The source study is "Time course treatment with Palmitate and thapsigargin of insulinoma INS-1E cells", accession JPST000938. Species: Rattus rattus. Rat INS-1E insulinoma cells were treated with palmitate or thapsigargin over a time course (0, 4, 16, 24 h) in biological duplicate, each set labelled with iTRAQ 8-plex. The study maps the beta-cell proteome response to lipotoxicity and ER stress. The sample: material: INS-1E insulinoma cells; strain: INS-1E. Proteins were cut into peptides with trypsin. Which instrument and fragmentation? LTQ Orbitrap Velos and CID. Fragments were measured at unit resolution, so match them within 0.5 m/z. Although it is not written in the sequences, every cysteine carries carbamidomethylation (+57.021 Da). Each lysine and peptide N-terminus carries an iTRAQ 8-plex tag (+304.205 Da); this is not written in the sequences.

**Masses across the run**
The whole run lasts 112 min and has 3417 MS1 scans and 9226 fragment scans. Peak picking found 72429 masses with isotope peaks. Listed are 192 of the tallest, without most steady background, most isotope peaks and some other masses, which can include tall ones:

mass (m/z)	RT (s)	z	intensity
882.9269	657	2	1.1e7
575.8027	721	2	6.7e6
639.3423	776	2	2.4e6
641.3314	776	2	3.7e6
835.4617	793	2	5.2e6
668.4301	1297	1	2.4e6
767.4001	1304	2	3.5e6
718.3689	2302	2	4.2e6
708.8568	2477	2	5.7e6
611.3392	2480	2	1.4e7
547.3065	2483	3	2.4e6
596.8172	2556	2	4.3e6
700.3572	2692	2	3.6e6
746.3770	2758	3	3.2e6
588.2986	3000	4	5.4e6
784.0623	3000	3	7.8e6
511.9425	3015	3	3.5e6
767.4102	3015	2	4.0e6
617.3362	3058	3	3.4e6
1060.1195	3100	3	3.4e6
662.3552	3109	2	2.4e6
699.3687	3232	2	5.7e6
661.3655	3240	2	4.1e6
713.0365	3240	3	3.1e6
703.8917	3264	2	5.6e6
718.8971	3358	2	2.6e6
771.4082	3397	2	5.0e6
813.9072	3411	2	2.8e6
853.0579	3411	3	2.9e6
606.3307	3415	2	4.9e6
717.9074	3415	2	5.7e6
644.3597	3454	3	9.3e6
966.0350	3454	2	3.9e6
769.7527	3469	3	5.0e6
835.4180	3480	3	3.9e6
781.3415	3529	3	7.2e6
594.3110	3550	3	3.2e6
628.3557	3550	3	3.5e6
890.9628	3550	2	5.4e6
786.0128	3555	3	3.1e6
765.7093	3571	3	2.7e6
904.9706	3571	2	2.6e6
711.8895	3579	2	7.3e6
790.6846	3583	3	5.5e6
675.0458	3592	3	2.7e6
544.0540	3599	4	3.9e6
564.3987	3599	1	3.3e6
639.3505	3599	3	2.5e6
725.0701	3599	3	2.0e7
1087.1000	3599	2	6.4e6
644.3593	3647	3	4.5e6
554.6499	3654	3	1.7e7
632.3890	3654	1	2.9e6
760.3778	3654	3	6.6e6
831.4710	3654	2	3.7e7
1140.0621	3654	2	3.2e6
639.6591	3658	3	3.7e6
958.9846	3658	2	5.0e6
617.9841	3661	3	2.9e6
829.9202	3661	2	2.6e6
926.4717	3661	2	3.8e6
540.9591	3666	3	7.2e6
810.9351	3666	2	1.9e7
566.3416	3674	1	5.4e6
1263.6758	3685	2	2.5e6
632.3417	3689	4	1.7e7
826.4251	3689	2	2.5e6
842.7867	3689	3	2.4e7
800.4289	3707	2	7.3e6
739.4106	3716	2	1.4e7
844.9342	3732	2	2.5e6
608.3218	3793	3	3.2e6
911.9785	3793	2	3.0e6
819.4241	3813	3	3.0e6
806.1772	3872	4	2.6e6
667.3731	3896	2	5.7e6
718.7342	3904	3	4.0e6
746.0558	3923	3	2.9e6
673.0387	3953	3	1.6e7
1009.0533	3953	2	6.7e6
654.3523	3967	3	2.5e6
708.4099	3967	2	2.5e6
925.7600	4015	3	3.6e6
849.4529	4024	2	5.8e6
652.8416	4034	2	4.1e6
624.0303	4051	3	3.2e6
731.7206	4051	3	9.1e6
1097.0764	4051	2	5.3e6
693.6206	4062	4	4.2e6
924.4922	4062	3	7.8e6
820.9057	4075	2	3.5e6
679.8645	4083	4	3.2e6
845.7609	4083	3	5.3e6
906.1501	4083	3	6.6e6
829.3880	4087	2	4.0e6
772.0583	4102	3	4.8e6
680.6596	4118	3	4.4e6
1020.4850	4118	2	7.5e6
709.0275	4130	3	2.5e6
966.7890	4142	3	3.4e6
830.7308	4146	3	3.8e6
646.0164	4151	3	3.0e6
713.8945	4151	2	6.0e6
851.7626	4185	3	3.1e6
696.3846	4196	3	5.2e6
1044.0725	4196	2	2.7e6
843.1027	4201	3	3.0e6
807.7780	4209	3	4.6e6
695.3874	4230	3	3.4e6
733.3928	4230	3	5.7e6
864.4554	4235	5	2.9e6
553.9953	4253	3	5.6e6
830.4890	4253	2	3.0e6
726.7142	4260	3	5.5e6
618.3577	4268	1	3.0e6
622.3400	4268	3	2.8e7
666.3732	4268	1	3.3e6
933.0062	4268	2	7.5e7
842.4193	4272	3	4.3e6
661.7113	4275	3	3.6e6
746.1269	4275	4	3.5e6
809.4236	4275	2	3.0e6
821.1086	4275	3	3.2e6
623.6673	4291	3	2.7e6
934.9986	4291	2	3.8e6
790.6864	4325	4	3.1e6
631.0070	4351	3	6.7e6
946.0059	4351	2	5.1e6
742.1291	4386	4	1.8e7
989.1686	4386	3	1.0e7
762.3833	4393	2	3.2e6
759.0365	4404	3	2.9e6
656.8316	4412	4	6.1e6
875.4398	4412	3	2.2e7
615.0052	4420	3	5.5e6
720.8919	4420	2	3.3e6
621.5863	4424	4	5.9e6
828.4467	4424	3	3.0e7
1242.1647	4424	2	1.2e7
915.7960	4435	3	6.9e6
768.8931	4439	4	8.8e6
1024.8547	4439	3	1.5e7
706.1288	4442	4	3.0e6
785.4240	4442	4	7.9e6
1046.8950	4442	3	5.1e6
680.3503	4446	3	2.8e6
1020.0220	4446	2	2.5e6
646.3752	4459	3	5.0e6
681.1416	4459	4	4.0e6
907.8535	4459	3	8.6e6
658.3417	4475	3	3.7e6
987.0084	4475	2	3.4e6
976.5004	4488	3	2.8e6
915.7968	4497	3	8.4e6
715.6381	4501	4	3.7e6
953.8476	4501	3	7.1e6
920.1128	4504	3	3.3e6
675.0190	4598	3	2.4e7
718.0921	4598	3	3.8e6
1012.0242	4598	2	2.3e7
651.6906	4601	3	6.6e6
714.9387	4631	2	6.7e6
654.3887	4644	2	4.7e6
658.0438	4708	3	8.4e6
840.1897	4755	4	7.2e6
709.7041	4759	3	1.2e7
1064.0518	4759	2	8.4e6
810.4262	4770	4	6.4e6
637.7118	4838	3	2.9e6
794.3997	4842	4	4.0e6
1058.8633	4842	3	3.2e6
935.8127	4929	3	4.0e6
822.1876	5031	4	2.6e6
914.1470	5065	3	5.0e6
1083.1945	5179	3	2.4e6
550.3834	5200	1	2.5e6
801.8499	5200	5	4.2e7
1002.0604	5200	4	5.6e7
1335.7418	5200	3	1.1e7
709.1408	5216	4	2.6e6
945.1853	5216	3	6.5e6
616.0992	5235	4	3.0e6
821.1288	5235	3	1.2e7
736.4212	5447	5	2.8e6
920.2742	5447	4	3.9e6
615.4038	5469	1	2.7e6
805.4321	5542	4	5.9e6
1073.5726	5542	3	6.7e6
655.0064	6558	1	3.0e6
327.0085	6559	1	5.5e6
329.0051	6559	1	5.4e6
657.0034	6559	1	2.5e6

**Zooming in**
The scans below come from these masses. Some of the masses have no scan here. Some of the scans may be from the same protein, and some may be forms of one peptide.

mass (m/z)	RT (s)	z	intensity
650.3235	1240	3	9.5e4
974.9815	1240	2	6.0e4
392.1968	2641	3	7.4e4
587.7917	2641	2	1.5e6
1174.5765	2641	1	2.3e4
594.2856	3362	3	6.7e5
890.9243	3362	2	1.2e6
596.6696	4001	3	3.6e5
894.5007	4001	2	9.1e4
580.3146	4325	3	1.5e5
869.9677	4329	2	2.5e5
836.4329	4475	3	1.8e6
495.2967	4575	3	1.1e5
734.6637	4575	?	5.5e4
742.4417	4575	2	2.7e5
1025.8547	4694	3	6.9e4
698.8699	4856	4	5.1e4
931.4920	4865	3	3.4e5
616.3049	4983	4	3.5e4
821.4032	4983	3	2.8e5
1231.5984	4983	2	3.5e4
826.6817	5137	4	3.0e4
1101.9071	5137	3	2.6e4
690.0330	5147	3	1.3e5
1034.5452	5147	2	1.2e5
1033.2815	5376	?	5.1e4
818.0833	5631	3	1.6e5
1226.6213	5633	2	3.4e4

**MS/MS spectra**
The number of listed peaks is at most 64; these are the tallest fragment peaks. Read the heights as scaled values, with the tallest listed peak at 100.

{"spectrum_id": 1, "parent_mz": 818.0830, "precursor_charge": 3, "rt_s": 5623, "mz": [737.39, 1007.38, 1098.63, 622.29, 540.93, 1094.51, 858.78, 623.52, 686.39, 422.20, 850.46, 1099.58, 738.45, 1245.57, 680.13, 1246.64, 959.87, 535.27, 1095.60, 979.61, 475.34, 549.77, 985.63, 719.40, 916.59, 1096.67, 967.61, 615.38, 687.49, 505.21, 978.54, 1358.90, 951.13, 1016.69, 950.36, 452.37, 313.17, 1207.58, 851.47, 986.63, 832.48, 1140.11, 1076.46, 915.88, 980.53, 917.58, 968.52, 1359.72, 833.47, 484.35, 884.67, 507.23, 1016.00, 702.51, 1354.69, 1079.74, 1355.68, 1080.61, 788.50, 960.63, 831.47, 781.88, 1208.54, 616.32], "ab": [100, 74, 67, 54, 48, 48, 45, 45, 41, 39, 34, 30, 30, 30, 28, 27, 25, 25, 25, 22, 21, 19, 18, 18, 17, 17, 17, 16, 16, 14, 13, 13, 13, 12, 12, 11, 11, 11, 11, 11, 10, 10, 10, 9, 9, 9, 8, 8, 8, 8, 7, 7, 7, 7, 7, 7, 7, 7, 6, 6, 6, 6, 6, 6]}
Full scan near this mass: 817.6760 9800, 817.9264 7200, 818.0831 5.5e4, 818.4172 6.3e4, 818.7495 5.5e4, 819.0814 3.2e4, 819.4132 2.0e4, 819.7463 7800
Best match: FYAPTTIFIDEIDSICSR
Chance of being right: 99%
Peak assignments:
y3	422.20
b1	452.37
y4	535.27
b2	615.38
b2 isotope	616.32
y5	622.29
b9++	680.13
b3	686.39
b3 isotope	687.49
y6-H2O	719.40
y6	737.39
y6 isotope	738.45
y7-H2O	832.48
y7	850.46
y7 isotope	851.47
b12++	858.78
b13++	915.88
b14++	959.87
b6-H2O	967.61
b6-H2O isotope	968.52
y8	979.61
y8 isotope	980.53
b6	985.63
b6 isotope	986.63
b15-H2O++	1007.38
b15++	1016.00
y9-H2O	1076.46
y9	1094.51
y9 isotope	1095.60
b7	1098.63
b7 isotope	1099.58
y10	1207.58
y10 isotope	1208.54
b8	1245.57
b8 isotope	1246.64
y11	1354.69
y11 isotope	1355.68
b9	1358.90
b9 isotope	1359.72

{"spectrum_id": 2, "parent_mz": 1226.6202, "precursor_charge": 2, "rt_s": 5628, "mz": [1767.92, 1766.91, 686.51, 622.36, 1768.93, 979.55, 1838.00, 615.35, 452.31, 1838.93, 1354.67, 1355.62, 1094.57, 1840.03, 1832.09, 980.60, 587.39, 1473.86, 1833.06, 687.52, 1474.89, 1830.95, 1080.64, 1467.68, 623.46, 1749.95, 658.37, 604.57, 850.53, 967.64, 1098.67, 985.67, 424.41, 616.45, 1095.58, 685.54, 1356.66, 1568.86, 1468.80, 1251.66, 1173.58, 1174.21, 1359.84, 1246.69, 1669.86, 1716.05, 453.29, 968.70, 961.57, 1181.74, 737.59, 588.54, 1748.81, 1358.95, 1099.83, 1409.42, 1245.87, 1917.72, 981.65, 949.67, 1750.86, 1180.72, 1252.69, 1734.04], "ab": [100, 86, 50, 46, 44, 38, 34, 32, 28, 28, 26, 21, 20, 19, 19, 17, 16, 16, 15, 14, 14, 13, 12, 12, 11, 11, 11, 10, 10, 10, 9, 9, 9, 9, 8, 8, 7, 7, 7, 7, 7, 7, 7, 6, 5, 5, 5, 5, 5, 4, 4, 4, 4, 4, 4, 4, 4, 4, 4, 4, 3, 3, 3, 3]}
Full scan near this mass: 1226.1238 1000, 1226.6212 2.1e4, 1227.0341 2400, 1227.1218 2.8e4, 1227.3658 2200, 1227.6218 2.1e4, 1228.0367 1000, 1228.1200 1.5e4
Same neutral mass as scan 1, in a different charge state and at about the same time. Shared peaks include that scan's b7, b8, b9, y5, y7, y8, y9 and y11.
Best match: FYAPTTIFIDEIDSICSR
Chance of being right: 99%
Peak assignments:
a1	424.41
b1	452.31
b1 isotope	453.29
a2	587.39
y10++	604.57
b2	615.35
b2 isotope	616.45
y5	622.36
y5 isotope	623.46
a3	658.37
b3	686.51
b3 isotope	687.52
y7	850.53
y8-H2O	961.57
b6-H2O	967.64
b6-H2O isotope	968.70
y8	979.55
y8 isotope	980.60
b6	985.67
b7-H2O	1080.64
y9	1094.57
y9 isotope	1095.58
b7	1098.67
b7 isotope	1099.83
b8	1245.87
y11	1354.67
y11 isotope	1355.62
b9	1358.95
y12	1467.68
y12 isotope	1468.80
b10	1473.86
b10 isotope	1474.89
y13	1568.86
y14	1669.86
b12	1716.05
y15-H2O	1748.81
y15-NH3	1749.95
y15-NH3 isotope	1750.86
y15	1766.91
y15 isotope	1767.92
b13	1830.95
y16	1838.00
y16 isotope	1838.93

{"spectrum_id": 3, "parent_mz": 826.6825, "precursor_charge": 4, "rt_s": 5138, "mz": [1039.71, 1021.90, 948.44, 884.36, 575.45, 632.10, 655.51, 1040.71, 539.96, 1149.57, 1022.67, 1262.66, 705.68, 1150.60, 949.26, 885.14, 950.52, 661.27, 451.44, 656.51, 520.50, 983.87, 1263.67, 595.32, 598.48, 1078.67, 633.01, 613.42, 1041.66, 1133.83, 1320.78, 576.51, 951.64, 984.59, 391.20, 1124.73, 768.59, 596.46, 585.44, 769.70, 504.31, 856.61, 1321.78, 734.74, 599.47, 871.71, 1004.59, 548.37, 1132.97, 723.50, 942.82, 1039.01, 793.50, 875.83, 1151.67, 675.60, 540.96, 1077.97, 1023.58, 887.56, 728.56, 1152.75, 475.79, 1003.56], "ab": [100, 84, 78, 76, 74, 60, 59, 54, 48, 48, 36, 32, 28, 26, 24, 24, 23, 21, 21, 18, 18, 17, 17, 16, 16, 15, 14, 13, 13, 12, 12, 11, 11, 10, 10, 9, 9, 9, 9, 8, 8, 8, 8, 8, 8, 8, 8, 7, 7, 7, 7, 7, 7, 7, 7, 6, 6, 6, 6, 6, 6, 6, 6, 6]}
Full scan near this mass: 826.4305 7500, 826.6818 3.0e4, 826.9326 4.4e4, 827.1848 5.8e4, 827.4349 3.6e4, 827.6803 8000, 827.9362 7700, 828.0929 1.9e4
Best match: NECLEAGALFQDPSFPALPSSLGFK
Chance of being right: 99%
Peak assignments:
y1	451.44
b5++	475.79
y7++ or a2	520.50
b7++	539.96
b2	548.37
b8++	575.45
y2	598.48
y2 isotope	599.47
b9++	632.10
y3	655.51
y3 isotope	656.51
y10++	661.27
b10++	705.68
y11++	734.74
y4	768.59
a4	793.50
y14++	884.36
y15++	948.44
b5	950.52
b5 isotope	951.64
b6-H2O	1003.56
b6-NH3	1004.59
y16++	1021.90
y7	1039.71
y7 isotope	1040.71
b8	1149.57
b8 isotope	1150.60
b9	1262.66
b9 isotope	1263.67
y10	1320.78
y10 isotope	1321.78

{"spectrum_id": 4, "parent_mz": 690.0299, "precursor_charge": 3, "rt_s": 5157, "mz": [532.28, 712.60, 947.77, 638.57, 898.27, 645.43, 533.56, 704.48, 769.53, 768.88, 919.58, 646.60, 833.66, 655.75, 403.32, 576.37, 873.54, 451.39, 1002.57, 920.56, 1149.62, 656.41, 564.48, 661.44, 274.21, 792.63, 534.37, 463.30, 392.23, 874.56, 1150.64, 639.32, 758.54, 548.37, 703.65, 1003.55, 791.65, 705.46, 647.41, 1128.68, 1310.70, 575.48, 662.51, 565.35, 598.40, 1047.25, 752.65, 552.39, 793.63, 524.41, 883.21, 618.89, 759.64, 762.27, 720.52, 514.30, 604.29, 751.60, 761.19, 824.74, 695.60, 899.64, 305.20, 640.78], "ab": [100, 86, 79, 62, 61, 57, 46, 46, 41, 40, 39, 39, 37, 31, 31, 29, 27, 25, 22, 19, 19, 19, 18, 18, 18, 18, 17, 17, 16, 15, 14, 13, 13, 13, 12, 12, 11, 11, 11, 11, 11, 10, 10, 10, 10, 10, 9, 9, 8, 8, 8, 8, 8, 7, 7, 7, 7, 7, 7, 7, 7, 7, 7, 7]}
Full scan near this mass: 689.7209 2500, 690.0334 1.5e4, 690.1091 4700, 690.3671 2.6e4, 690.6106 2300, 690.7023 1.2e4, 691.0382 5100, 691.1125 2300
Best match: SALQSQFEDLLEEVR
Chance of being right: 99%
Peak assignments:
y2	274.21
b1	392.23
y3	403.32
b2	463.30
y4-H2O	514.30
y4	532.28
b7++	533.56
a3	548.37
y9++	575.48
b3	576.37
b8++	598.40
y10++	639.32
y5	645.43
b9++	655.75
b10-H2O++	703.65
b4	704.48
b4 isotope	705.46
b10++	712.60
y6	758.54
y6 isotope	759.64
b11++	768.88
b5	791.65
b12-H2O++	824.74
b12++	833.66
y7	873.54
y7 isotope	874.56
b13++	898.27
b6	919.58
b6 isotope	920.56
b14++	947.77
y8	1002.57
y8 isotope	1003.55
y9	1149.62
y9 isotope	1150.64
b9	1310.70

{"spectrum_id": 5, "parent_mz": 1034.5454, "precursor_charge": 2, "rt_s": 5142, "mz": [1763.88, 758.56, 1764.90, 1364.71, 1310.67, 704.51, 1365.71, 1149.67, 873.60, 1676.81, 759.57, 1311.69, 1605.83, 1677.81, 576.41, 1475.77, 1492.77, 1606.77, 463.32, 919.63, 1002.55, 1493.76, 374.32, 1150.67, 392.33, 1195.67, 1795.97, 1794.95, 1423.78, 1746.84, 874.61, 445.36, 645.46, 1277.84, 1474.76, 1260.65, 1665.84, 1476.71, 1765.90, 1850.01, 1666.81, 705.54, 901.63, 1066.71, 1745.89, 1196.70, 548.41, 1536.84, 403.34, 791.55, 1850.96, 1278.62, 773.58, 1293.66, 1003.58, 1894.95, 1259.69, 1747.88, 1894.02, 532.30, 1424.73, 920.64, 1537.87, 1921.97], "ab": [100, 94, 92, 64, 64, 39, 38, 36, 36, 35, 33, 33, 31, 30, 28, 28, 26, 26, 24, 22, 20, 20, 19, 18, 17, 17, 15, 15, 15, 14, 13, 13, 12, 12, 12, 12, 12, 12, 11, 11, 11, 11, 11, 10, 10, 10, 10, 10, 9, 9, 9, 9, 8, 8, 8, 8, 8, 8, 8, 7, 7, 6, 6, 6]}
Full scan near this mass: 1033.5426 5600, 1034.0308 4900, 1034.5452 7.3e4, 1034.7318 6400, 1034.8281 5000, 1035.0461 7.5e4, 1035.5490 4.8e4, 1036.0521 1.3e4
The same neutral mass as scan 4, in a different charge state and at about the same time. Shared peaks include that scan's b9, y3, y4, y5, y6, y7, y8 and y9.
Best match: SALQSQFEDLLEEVR
Chance of being right: 99%
Peak assignments:
b1	392.33
y3	403.34
b2-H2O	445.36
b2	463.32
y4	532.30
a3	548.41
b3	576.41
y5	645.46
b4	704.51
b4 isotope	705.54
y6	758.56
y6 isotope	759.57
b5-H2O	773.58
b5	791.55
y7	873.60
y7 isotope	874.61
b6-H2O	901.63
b6	919.63
b6 isotope	920.64
y8	1002.55
y8 isotope	1003.58
b7	1066.71
y9	1149.67
y9 isotope	1150.67
b8	1195.67
b8 isotope	1196.70
y10-H2O	1259.69
y10-NH3	1260.65
y10	1277.84
b9-NH3	1293.66
b9	1310.67
b9 isotope	1311.69
y11	1364.71
y11 isotope	1365.71
b10	1423.78
b10 isotope	1424.73
y12-H2O	1474.76
y12-NH3	1475.77
y12-NH3 isotope	1476.71
y12	1492.77
y12 isotope	1493.76
b11	1536.84
b11 isotope	1537.87
y13	1605.83
y13 isotope	1606.77
b12	1665.84
b12 isotope	1666.81
y14	1676.81
y14 isotope	1677.81
b13	1794.95
b13 isotope	1795.97
b14	1894.02
b14 isotope	1894.95

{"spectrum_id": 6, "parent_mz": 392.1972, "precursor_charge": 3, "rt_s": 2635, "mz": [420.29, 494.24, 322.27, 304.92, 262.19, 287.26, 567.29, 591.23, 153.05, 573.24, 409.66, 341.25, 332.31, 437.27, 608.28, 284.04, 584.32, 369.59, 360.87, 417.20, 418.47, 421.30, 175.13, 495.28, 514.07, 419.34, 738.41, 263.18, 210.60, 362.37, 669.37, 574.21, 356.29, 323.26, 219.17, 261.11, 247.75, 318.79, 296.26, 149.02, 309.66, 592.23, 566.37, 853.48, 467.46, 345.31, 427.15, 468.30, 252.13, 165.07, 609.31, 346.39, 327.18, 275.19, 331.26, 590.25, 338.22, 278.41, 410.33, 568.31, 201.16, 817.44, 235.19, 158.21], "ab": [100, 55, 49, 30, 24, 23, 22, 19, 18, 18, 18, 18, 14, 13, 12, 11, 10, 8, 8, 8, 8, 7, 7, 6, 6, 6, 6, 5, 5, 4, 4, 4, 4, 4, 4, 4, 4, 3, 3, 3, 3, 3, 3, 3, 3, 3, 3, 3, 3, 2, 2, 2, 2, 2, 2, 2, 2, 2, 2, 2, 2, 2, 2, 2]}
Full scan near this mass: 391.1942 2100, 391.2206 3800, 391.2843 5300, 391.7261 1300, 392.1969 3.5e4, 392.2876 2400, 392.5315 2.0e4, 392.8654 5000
Best match: DFNGDFR
Chance of being right: 99%
Peak assignments:
y1	175.13
y4++	247.75
y5++	304.92
y2	322.27
b3++	341.25
b4-H2O++	360.87
b1	420.29
b1 isotope	421.30
y3	437.27
y4	494.24
y4 isotope	495.28
b2	567.29
b2 isotope	568.31
y5-NH3	591.23
y5-NH3 isotope	592.23
y5	608.28
y5 isotope	609.31
b4	738.41
b5	853.48

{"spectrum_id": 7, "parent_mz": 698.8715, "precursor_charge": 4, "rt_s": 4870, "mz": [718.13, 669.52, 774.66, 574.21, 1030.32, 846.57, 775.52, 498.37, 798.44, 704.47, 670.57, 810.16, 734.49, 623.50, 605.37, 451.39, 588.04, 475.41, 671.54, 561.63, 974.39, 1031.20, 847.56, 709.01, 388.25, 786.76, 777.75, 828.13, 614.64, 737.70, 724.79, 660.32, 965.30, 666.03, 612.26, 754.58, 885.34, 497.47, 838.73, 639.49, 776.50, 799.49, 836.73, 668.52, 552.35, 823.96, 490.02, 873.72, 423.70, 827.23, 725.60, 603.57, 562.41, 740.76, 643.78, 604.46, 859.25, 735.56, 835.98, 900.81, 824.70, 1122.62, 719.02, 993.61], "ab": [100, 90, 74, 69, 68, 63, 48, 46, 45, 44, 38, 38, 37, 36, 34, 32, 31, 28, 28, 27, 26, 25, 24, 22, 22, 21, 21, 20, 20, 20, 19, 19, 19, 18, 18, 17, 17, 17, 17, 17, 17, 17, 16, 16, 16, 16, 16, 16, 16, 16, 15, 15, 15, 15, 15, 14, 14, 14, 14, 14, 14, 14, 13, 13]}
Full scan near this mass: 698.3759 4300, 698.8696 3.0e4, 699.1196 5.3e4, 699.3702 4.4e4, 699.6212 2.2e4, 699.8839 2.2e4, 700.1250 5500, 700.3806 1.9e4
Best match: QDGVAAFEVNVIVM(ox)NSEGNPILR
Chance of being right: 99%
Peak assignments:
y4	498.37
b3	605.37
y11++	623.50
y6	669.52
y6 isotope	670.57
b4	704.47
b11++	718.13
b12++	774.66
y14++	786.76
y7	798.44
y7 isotope	799.49
b13++	823.96
y15++	835.98
b6	846.57
b6 isotope	847.56
y16++	900.81
y17++	974.39
b7	993.61
b8	1122.62

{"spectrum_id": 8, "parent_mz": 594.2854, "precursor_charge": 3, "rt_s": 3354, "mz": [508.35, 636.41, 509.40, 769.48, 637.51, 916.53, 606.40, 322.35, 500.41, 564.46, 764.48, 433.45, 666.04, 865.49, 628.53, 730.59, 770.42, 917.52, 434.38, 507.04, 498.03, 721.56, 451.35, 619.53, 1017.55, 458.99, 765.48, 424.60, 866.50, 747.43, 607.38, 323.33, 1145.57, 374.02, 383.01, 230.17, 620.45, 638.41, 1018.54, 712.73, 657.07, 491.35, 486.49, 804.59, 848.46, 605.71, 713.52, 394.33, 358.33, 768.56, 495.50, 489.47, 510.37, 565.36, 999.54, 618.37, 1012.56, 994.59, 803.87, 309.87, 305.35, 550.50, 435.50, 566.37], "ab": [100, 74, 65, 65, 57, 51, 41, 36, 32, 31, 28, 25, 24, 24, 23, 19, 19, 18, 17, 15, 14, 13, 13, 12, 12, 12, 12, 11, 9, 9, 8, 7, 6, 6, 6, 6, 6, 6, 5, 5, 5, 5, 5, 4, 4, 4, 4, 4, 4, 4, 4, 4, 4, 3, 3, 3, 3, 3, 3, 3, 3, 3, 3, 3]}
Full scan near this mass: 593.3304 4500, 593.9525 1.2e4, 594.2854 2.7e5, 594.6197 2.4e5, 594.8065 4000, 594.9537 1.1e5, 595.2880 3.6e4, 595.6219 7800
Best match: EGDYFTQQGEFR
Chance of being right: 99%
Peak assignments:
y2-NH3	305.35
y2	322.35
y6++	383.01
y7++	433.45
y3	451.35
b5++	458.99
y8-H2O++	498.03
b6-H2O++	500.41
y8++	507.04
y4	508.35
b7-H2O++	564.46
b3	606.40
b3 isotope	607.38
y5-H2O	618.37
b8-H2O++	628.53
y5	636.41
b9-H2O++	657.07
b9++	666.04
b10-H2O++	721.56
b10++	730.59
y6-NH3	747.43
y6	764.48
y6 isotope	765.48
b4	769.48
b4 isotope	770.42
b11++	803.87
y7-NH3	848.46
y7	865.49
y7 isotope	866.50
b5	916.53
b5 isotope	917.52
y8-H2O	994.59
b6-H2O	999.54
y8	1012.56
b6	1017.55
b6 isotope	1018.54
b7	1145.57

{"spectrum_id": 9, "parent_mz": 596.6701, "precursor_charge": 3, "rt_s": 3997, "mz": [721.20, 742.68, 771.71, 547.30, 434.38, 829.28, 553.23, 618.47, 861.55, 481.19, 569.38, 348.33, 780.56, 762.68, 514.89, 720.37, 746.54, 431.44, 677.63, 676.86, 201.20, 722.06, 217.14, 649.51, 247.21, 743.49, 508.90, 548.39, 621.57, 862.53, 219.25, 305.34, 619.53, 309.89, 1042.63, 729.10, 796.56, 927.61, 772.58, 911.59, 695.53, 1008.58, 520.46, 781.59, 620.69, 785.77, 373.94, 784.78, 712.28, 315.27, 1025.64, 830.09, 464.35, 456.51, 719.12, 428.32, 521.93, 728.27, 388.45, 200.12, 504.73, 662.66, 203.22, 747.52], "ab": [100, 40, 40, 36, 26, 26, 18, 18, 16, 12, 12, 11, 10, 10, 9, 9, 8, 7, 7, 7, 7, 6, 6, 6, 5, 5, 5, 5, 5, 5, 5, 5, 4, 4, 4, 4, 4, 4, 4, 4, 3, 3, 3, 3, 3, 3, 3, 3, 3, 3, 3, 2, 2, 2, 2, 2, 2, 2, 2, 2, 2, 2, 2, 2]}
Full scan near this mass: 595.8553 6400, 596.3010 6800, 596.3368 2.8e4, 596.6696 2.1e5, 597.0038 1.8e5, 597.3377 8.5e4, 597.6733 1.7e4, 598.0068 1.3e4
Best match: EIAQDFKTDL
Chance of being right: 99%
Peak assignments:
y2	247.21
y3	348.33
b5++	431.44
b1	434.38
y5++	464.35
y6++	521.93
b2	547.30
b2 isotope	548.39
b3	618.47
b3 isotope	619.53
y8++	621.57
b7++	721.20
b4	746.54
b4 isotope	747.52
b8-H2O++	762.68
b8++	771.71
y4	780.56
y4 isotope	781.59
b9++	829.28
b5	861.55
b5 isotope	862.53
y5	927.61
b6	1008.58
y6-NH3	1025.64
y6	1042.63

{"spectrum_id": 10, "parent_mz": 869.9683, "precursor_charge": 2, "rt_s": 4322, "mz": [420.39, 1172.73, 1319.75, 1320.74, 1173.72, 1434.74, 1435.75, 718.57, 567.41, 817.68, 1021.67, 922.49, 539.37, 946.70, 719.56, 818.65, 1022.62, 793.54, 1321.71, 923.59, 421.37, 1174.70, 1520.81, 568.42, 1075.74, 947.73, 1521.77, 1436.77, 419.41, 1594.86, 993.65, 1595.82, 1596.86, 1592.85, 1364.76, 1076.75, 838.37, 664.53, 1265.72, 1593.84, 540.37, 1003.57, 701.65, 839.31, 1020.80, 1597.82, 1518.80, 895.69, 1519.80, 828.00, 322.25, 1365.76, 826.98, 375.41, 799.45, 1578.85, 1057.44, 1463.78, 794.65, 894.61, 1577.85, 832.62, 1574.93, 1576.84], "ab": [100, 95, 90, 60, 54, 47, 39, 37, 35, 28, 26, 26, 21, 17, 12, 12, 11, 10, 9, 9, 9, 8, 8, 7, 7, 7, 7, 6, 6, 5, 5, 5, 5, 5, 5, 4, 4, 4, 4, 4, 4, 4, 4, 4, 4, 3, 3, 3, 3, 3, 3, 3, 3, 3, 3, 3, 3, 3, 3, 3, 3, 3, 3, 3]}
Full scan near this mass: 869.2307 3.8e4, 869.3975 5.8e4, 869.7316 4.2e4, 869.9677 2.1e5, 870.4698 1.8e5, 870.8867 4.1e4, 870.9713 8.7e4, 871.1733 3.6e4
Best match: DFPEEVPFVVTR
Chance of being right: 99%
Peak assignments:
y3	375.41
b1	420.39
b1 isotope	421.37
a2	539.37
b2	567.41
b2 isotope	568.42
b3	664.53
y6	718.57
y6 isotope	719.56
b4	793.54
b4 isotope	794.65
y7	817.68
y7 isotope	818.65
a5	894.61
b5	922.49
b5 isotope	923.59
y8	946.70
y8 isotope	947.73
a6	993.65
b6-H2O	1003.57
b6	1021.67
b6 isotope	1022.62
y9	1075.74
y9 isotope	1076.75
y10	1172.73
y10 isotope	1173.72
b8	1265.72
y11	1319.75
y11 isotope	1320.74
b9	1364.76
b9 isotope	1365.76
b10	1463.78

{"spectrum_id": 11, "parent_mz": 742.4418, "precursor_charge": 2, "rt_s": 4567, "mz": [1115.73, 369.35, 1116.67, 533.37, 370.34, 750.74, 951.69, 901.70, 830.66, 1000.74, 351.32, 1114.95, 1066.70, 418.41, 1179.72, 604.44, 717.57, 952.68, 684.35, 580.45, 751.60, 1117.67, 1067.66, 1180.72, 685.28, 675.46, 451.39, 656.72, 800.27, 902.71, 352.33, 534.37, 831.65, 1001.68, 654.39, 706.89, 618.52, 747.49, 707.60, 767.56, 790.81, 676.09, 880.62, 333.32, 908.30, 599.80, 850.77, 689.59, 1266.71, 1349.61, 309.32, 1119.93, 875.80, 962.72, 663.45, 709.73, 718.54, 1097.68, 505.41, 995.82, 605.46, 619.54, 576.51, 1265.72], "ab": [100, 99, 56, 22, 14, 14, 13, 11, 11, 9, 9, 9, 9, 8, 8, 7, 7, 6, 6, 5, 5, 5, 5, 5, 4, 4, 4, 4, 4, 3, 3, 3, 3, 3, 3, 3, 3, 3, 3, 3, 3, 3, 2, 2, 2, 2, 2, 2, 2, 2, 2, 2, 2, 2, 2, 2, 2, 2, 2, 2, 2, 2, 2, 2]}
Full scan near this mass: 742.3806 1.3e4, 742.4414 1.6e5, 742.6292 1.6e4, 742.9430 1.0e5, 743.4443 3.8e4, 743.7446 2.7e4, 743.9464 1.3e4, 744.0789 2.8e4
Best match: IDALLAVDPPR
Chance of being right: 99%
Peak assignments:
y3-H2O	351.32
y3	369.35
y3 isotope	370.34
b1	418.41
a2	505.41
b2	533.37
b2 isotope	534.37
a3	576.51
b3	604.44
b3 isotope	605.46
y6	654.39
a4	689.59
b4	717.57
b4 isotope	718.54
y7	767.56
b5	830.66
b5 isotope	831.65
y8	880.62
b6	901.70
b6 isotope	902.71
y9	951.69
y9 isotope	952.68
b7	1000.74
b7 isotope	1001.68
y10	1066.70
y10 isotope	1067.66
b8	1115.73
b8 isotope	1116.67

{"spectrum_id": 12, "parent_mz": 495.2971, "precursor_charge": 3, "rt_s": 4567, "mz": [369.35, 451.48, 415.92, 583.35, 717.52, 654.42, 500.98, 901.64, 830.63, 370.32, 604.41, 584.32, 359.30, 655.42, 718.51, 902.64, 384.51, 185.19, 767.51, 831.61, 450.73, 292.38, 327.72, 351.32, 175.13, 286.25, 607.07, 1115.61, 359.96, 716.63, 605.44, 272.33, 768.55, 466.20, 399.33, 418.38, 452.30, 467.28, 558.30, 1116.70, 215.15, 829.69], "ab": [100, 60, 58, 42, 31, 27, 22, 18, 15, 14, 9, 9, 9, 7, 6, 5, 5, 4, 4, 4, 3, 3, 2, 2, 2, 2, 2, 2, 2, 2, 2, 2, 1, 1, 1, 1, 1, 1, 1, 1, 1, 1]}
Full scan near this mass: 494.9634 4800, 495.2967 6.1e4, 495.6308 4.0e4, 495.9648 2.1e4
The same neutral mass as scan 11, at another charge and at about the same time. The peaks in common include scan 11's b1, b3, b4, b5, b6, y3, y6 and y7.
Best match: IDALLAVDPPR
Chance of being right: 99%
Peak assignments:
y1	175.13
y3++	185.19
y5++	292.38
y6++	327.72
y3-H2O	351.32
b4++	359.30
y3	369.35
y3 isotope	370.32
y7++	384.51
b5++	415.92
b1	418.38
b6++	451.48
b7++	500.98
y5	583.35
y5 isotope	584.32
b3	604.41
b3 isotope	605.44
y6	654.42
b4	717.52
b4 isotope	718.51
y7	767.51
y7 isotope	768.55
b5	830.63
b5 isotope	831.61
b6	901.64
b6 isotope	902.64

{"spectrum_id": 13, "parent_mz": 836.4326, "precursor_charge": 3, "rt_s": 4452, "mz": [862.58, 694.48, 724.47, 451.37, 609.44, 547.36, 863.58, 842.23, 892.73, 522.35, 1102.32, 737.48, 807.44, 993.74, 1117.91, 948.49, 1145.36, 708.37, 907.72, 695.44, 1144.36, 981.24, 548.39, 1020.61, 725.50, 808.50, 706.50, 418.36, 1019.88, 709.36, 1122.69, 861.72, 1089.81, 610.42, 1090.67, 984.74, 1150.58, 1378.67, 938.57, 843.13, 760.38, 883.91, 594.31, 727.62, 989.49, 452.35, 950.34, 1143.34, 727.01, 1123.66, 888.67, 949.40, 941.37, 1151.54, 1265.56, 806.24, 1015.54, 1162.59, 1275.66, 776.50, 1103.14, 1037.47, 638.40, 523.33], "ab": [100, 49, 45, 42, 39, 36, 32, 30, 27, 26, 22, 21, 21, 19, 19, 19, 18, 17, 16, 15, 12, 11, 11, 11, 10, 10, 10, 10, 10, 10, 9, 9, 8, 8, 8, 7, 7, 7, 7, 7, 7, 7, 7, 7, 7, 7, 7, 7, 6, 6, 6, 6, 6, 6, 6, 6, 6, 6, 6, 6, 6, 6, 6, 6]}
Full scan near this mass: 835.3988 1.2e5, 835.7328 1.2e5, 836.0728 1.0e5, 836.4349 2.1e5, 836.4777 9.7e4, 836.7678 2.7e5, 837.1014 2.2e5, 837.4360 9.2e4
Best match: LEFPAPYW(diox)DNITDSAK
Chance of being right: 85%
Peak assignments:
b1	418.36
y1	451.37
y1 isotope	452.35
y2	522.35
y2 isotope	523.33
b2	547.36
b2 isotope	548.39
y3	609.44
y3 isotope	610.42
b3	694.48
b3 isotope	695.44
y4-H2O	706.50
y4	724.47
y4 isotope	725.50
b10-H2O++	776.50
y5-H2O	807.44
b11++	842.23
b5	862.58
b5 isotope	863.58
b12++	892.73
y13++	907.72
y6	938.57
y14++	981.24
b14++	993.74
b7	1122.69
b7 isotope	1123.66

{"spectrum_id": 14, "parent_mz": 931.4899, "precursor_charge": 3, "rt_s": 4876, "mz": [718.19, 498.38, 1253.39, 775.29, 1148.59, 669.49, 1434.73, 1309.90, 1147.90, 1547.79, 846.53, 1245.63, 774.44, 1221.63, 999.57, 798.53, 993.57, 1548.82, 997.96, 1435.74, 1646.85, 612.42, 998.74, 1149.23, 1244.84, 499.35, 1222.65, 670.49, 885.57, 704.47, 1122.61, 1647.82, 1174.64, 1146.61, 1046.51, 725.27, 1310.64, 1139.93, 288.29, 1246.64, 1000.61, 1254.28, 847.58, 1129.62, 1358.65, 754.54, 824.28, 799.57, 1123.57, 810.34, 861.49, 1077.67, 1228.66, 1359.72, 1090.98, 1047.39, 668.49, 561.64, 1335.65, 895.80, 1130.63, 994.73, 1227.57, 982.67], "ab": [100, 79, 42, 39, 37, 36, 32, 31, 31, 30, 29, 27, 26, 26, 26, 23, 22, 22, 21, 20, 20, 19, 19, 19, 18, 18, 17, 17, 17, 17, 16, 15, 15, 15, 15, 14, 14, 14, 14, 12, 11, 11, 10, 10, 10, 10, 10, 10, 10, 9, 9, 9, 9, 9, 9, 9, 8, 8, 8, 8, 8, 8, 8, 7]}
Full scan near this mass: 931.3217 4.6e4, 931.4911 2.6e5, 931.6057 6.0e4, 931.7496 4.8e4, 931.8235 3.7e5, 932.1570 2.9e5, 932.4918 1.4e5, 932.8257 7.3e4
Same neutral mass as scan 7, in a different charge state and at about the same time. Recurring here: scan 7's b7, b8, b11++, b12++, b13++, y4, y6 and y7.
Best match: QDGVAAFEVNVIVM(ox)NSEGNPILR
Chance of being right: 99%
Peak assignments:
y2	288.29
y4	498.38
y4 isotope	499.35
y5	612.42
b10++	668.49
y6	669.49
y6 isotope	670.49
b4	704.47
b11++	718.19
b12++	774.44
b5	775.29
y7	798.53
y7 isotope	799.57
b13++	824.28
b6	846.53
b6 isotope	847.58
y8	885.57
y9-NH3	982.67
b7	993.57
b7 isotope	994.73
b16++	997.96
y9	999.57
y9 isotope	1000.61
b18++	1090.98
b8	1122.61
b8 isotope	1123.57
y10-NH3	1129.62
y10-NH3 isotope	1130.63
y10	1146.61
b19++	1147.90
b9	1221.63
b9 isotope	1222.65
y11-H2O	1227.57
y11-NH3	1228.66
y11	1245.63
y11 isotope	1246.64
b21++	1253.39
b22++	1309.90
b10	1335.65
y12	1358.65
y12 isotope	1359.72
b11	1434.73
b11 isotope	1435.74
b12	1547.79
b12 isotope	1548.82
b13	1646.85
b13 isotope	1647.82

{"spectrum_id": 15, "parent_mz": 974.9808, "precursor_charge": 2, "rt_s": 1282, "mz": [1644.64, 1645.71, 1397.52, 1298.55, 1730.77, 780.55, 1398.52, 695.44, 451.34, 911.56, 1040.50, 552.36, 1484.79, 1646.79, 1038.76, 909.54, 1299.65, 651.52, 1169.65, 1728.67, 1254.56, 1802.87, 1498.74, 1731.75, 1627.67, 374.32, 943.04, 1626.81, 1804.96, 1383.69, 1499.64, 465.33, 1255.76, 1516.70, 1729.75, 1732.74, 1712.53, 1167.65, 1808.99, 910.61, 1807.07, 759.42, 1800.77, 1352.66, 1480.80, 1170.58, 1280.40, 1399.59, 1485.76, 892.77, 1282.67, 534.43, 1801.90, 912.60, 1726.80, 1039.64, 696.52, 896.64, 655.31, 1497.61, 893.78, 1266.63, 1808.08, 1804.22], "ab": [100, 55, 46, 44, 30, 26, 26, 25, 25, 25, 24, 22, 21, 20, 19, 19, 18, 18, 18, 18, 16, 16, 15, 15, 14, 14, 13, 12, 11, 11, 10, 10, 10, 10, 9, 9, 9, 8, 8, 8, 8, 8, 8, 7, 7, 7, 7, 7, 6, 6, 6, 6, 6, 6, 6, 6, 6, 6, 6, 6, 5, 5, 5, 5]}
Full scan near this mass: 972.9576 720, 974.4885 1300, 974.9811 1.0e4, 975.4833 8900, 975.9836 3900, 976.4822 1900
Best match: CTESEEEEVTK
Chance of being right: 99%
Peak assignments:
y1	451.34
b1	465.33
y2-H2O	534.43
y2	552.36
y3	651.52
b3	695.44
b3 isotope	696.52
y4	780.55
y5	909.54
y5 isotope	910.61
b5	911.56
b5 isotope	912.60
y6	1038.76
y6 isotope	1039.64
b6	1040.50
y7	1167.65
b7	1169.65
b7 isotope	1170.58
y8	1254.56
y8 isotope	1255.76
b8	1298.55
b8 isotope	1299.65
y9	1383.69
b9	1397.52
b9 isotope	1398.52
b10-H2O	1480.80
y10	1484.79
y10 isotope	1485.76
b10	1498.74
b10 isotope	1499.64

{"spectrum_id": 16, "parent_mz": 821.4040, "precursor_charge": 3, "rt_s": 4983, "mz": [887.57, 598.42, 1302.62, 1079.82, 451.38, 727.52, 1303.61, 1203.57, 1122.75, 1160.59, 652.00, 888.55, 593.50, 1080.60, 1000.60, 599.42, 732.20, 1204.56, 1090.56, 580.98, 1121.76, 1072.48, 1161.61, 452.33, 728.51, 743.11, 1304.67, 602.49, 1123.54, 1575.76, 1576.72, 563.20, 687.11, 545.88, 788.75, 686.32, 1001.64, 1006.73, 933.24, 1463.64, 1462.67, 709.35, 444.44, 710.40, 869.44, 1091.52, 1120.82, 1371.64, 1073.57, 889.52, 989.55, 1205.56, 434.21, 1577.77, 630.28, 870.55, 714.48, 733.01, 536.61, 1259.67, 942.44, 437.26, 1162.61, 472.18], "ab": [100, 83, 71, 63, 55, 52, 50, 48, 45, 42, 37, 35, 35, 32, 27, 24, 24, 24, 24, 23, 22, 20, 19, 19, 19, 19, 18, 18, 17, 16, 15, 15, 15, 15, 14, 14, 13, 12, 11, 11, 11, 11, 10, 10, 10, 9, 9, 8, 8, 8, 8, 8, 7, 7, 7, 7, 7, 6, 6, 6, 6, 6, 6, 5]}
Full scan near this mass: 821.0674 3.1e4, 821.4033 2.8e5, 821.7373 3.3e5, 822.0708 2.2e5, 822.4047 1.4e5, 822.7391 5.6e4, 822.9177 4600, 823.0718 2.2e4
Best match: FFDCDTLVCLCEFK
Chance of being right: 99%
Peak assignments:
y4++	444.44
y1	451.38
b6++	545.88
y6++	580.98
b7-H2O++	593.50
y2	598.42
b7++	602.49
y7++	630.28
b8++	652.00
y8++	687.11
b3	714.48
y3	727.52
y3 isotope	728.51
b9++	732.20
b10++	788.75
y4-H2O	869.44
y4	887.57
y4 isotope	888.55
b12++	933.24
b5	989.55
y5	1000.60
y5 isotope	1001.64
b13++	1006.73
b6-H2O	1072.48
b6-H2O isotope	1073.57
b6	1090.56
b6 isotope	1091.52
y6	1160.59
y6 isotope	1161.61
b7	1203.57
b7 isotope	1204.56
y7	1259.67
b8	1302.62
b8 isotope	1303.61
b9	1462.67
b9 isotope	1463.64
b10	1575.76
b10 isotope	1576.72

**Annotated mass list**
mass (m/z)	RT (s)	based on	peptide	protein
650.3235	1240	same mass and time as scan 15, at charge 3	CTESEEEEVTK	Usp14
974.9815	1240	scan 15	CTESEEEEVTK	Usp14
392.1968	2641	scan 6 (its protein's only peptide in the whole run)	DFNGDFR	Sec23b (rests on one peptide)
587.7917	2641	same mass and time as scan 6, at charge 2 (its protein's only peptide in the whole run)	DFNGDFR	Sec23b (rests on one peptide)
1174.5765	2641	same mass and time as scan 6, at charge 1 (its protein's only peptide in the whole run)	DFNGDFR	Sec23b (rests on one peptide)
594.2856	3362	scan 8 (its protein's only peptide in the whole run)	EGDYFTQQGEFR	Stt3b (rests on one peptide)
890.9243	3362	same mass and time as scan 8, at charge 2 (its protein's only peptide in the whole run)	EGDYFTQQGEFR	Stt3b (rests on one peptide)
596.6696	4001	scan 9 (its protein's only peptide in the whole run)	EIAQDFKTDL	Histone H3.1 (Q6LED0) (or a close relative) (rests on one peptide)
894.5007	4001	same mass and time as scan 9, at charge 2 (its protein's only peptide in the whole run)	EIAQDFKTDL	Histone H3.1 (Q6LED0) (or a close relative) (rests on one peptide)
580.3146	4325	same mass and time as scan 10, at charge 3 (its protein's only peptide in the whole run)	DFPEEVPFVVTR	Gmip (rests on one peptide)
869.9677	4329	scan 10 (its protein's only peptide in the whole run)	DFPEEVPFVVTR	Gmip (rests on one peptide)
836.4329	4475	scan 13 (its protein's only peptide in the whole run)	LEFPAPYW(diox)DNITDSAK	Dclk2 (rests on one peptide)
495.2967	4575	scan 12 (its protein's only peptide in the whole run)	IDALLAVDPPR	Mnx1 (rests on one peptide)
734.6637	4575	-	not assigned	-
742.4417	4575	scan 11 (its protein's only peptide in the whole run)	IDALLAVDPPR	Mnx1 (rests on one peptide)
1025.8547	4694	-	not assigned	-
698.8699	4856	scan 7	QDGVAAFEVNVIVM(ox)NSEGNPILR	Wif1
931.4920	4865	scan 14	QDGVAAFEVNVIVM(ox)NSEGNPILR	Wif1
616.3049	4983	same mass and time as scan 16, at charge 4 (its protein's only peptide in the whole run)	FFDCDTLVCLCEFK	Pak1ip1 (rests on one peptide)
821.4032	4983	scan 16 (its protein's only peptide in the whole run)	FFDCDTLVCLCEFK	Pak1ip1 (rests on one peptide)
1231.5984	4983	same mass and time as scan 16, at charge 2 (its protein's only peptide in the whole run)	FFDCDTLVCLCEFK	Pak1ip1 (rests on one peptide)
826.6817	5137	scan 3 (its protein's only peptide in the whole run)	NECLEAGALFQDPSFPALPSSLGFK	Capn2 (rests on one peptide)
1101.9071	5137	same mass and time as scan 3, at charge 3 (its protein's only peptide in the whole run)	NECLEAGALFQDPSFPALPSSLGFK	Capn2 (rests on one peptide)
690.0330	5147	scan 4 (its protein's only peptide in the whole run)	SALQSQFEDLLEEVR	Akap9 (rests on one peptide)
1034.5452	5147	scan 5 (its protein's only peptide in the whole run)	SALQSQFEDLLEEVR	Akap9 (rests on one peptide)
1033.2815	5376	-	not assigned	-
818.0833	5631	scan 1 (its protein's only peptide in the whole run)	FYAPTTIFIDEIDSICSR	Katnal1 (rests on one peptide)
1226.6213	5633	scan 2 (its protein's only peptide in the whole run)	FYAPTTIFIDEIDSICSR	Katnal1 (rests on one peptide)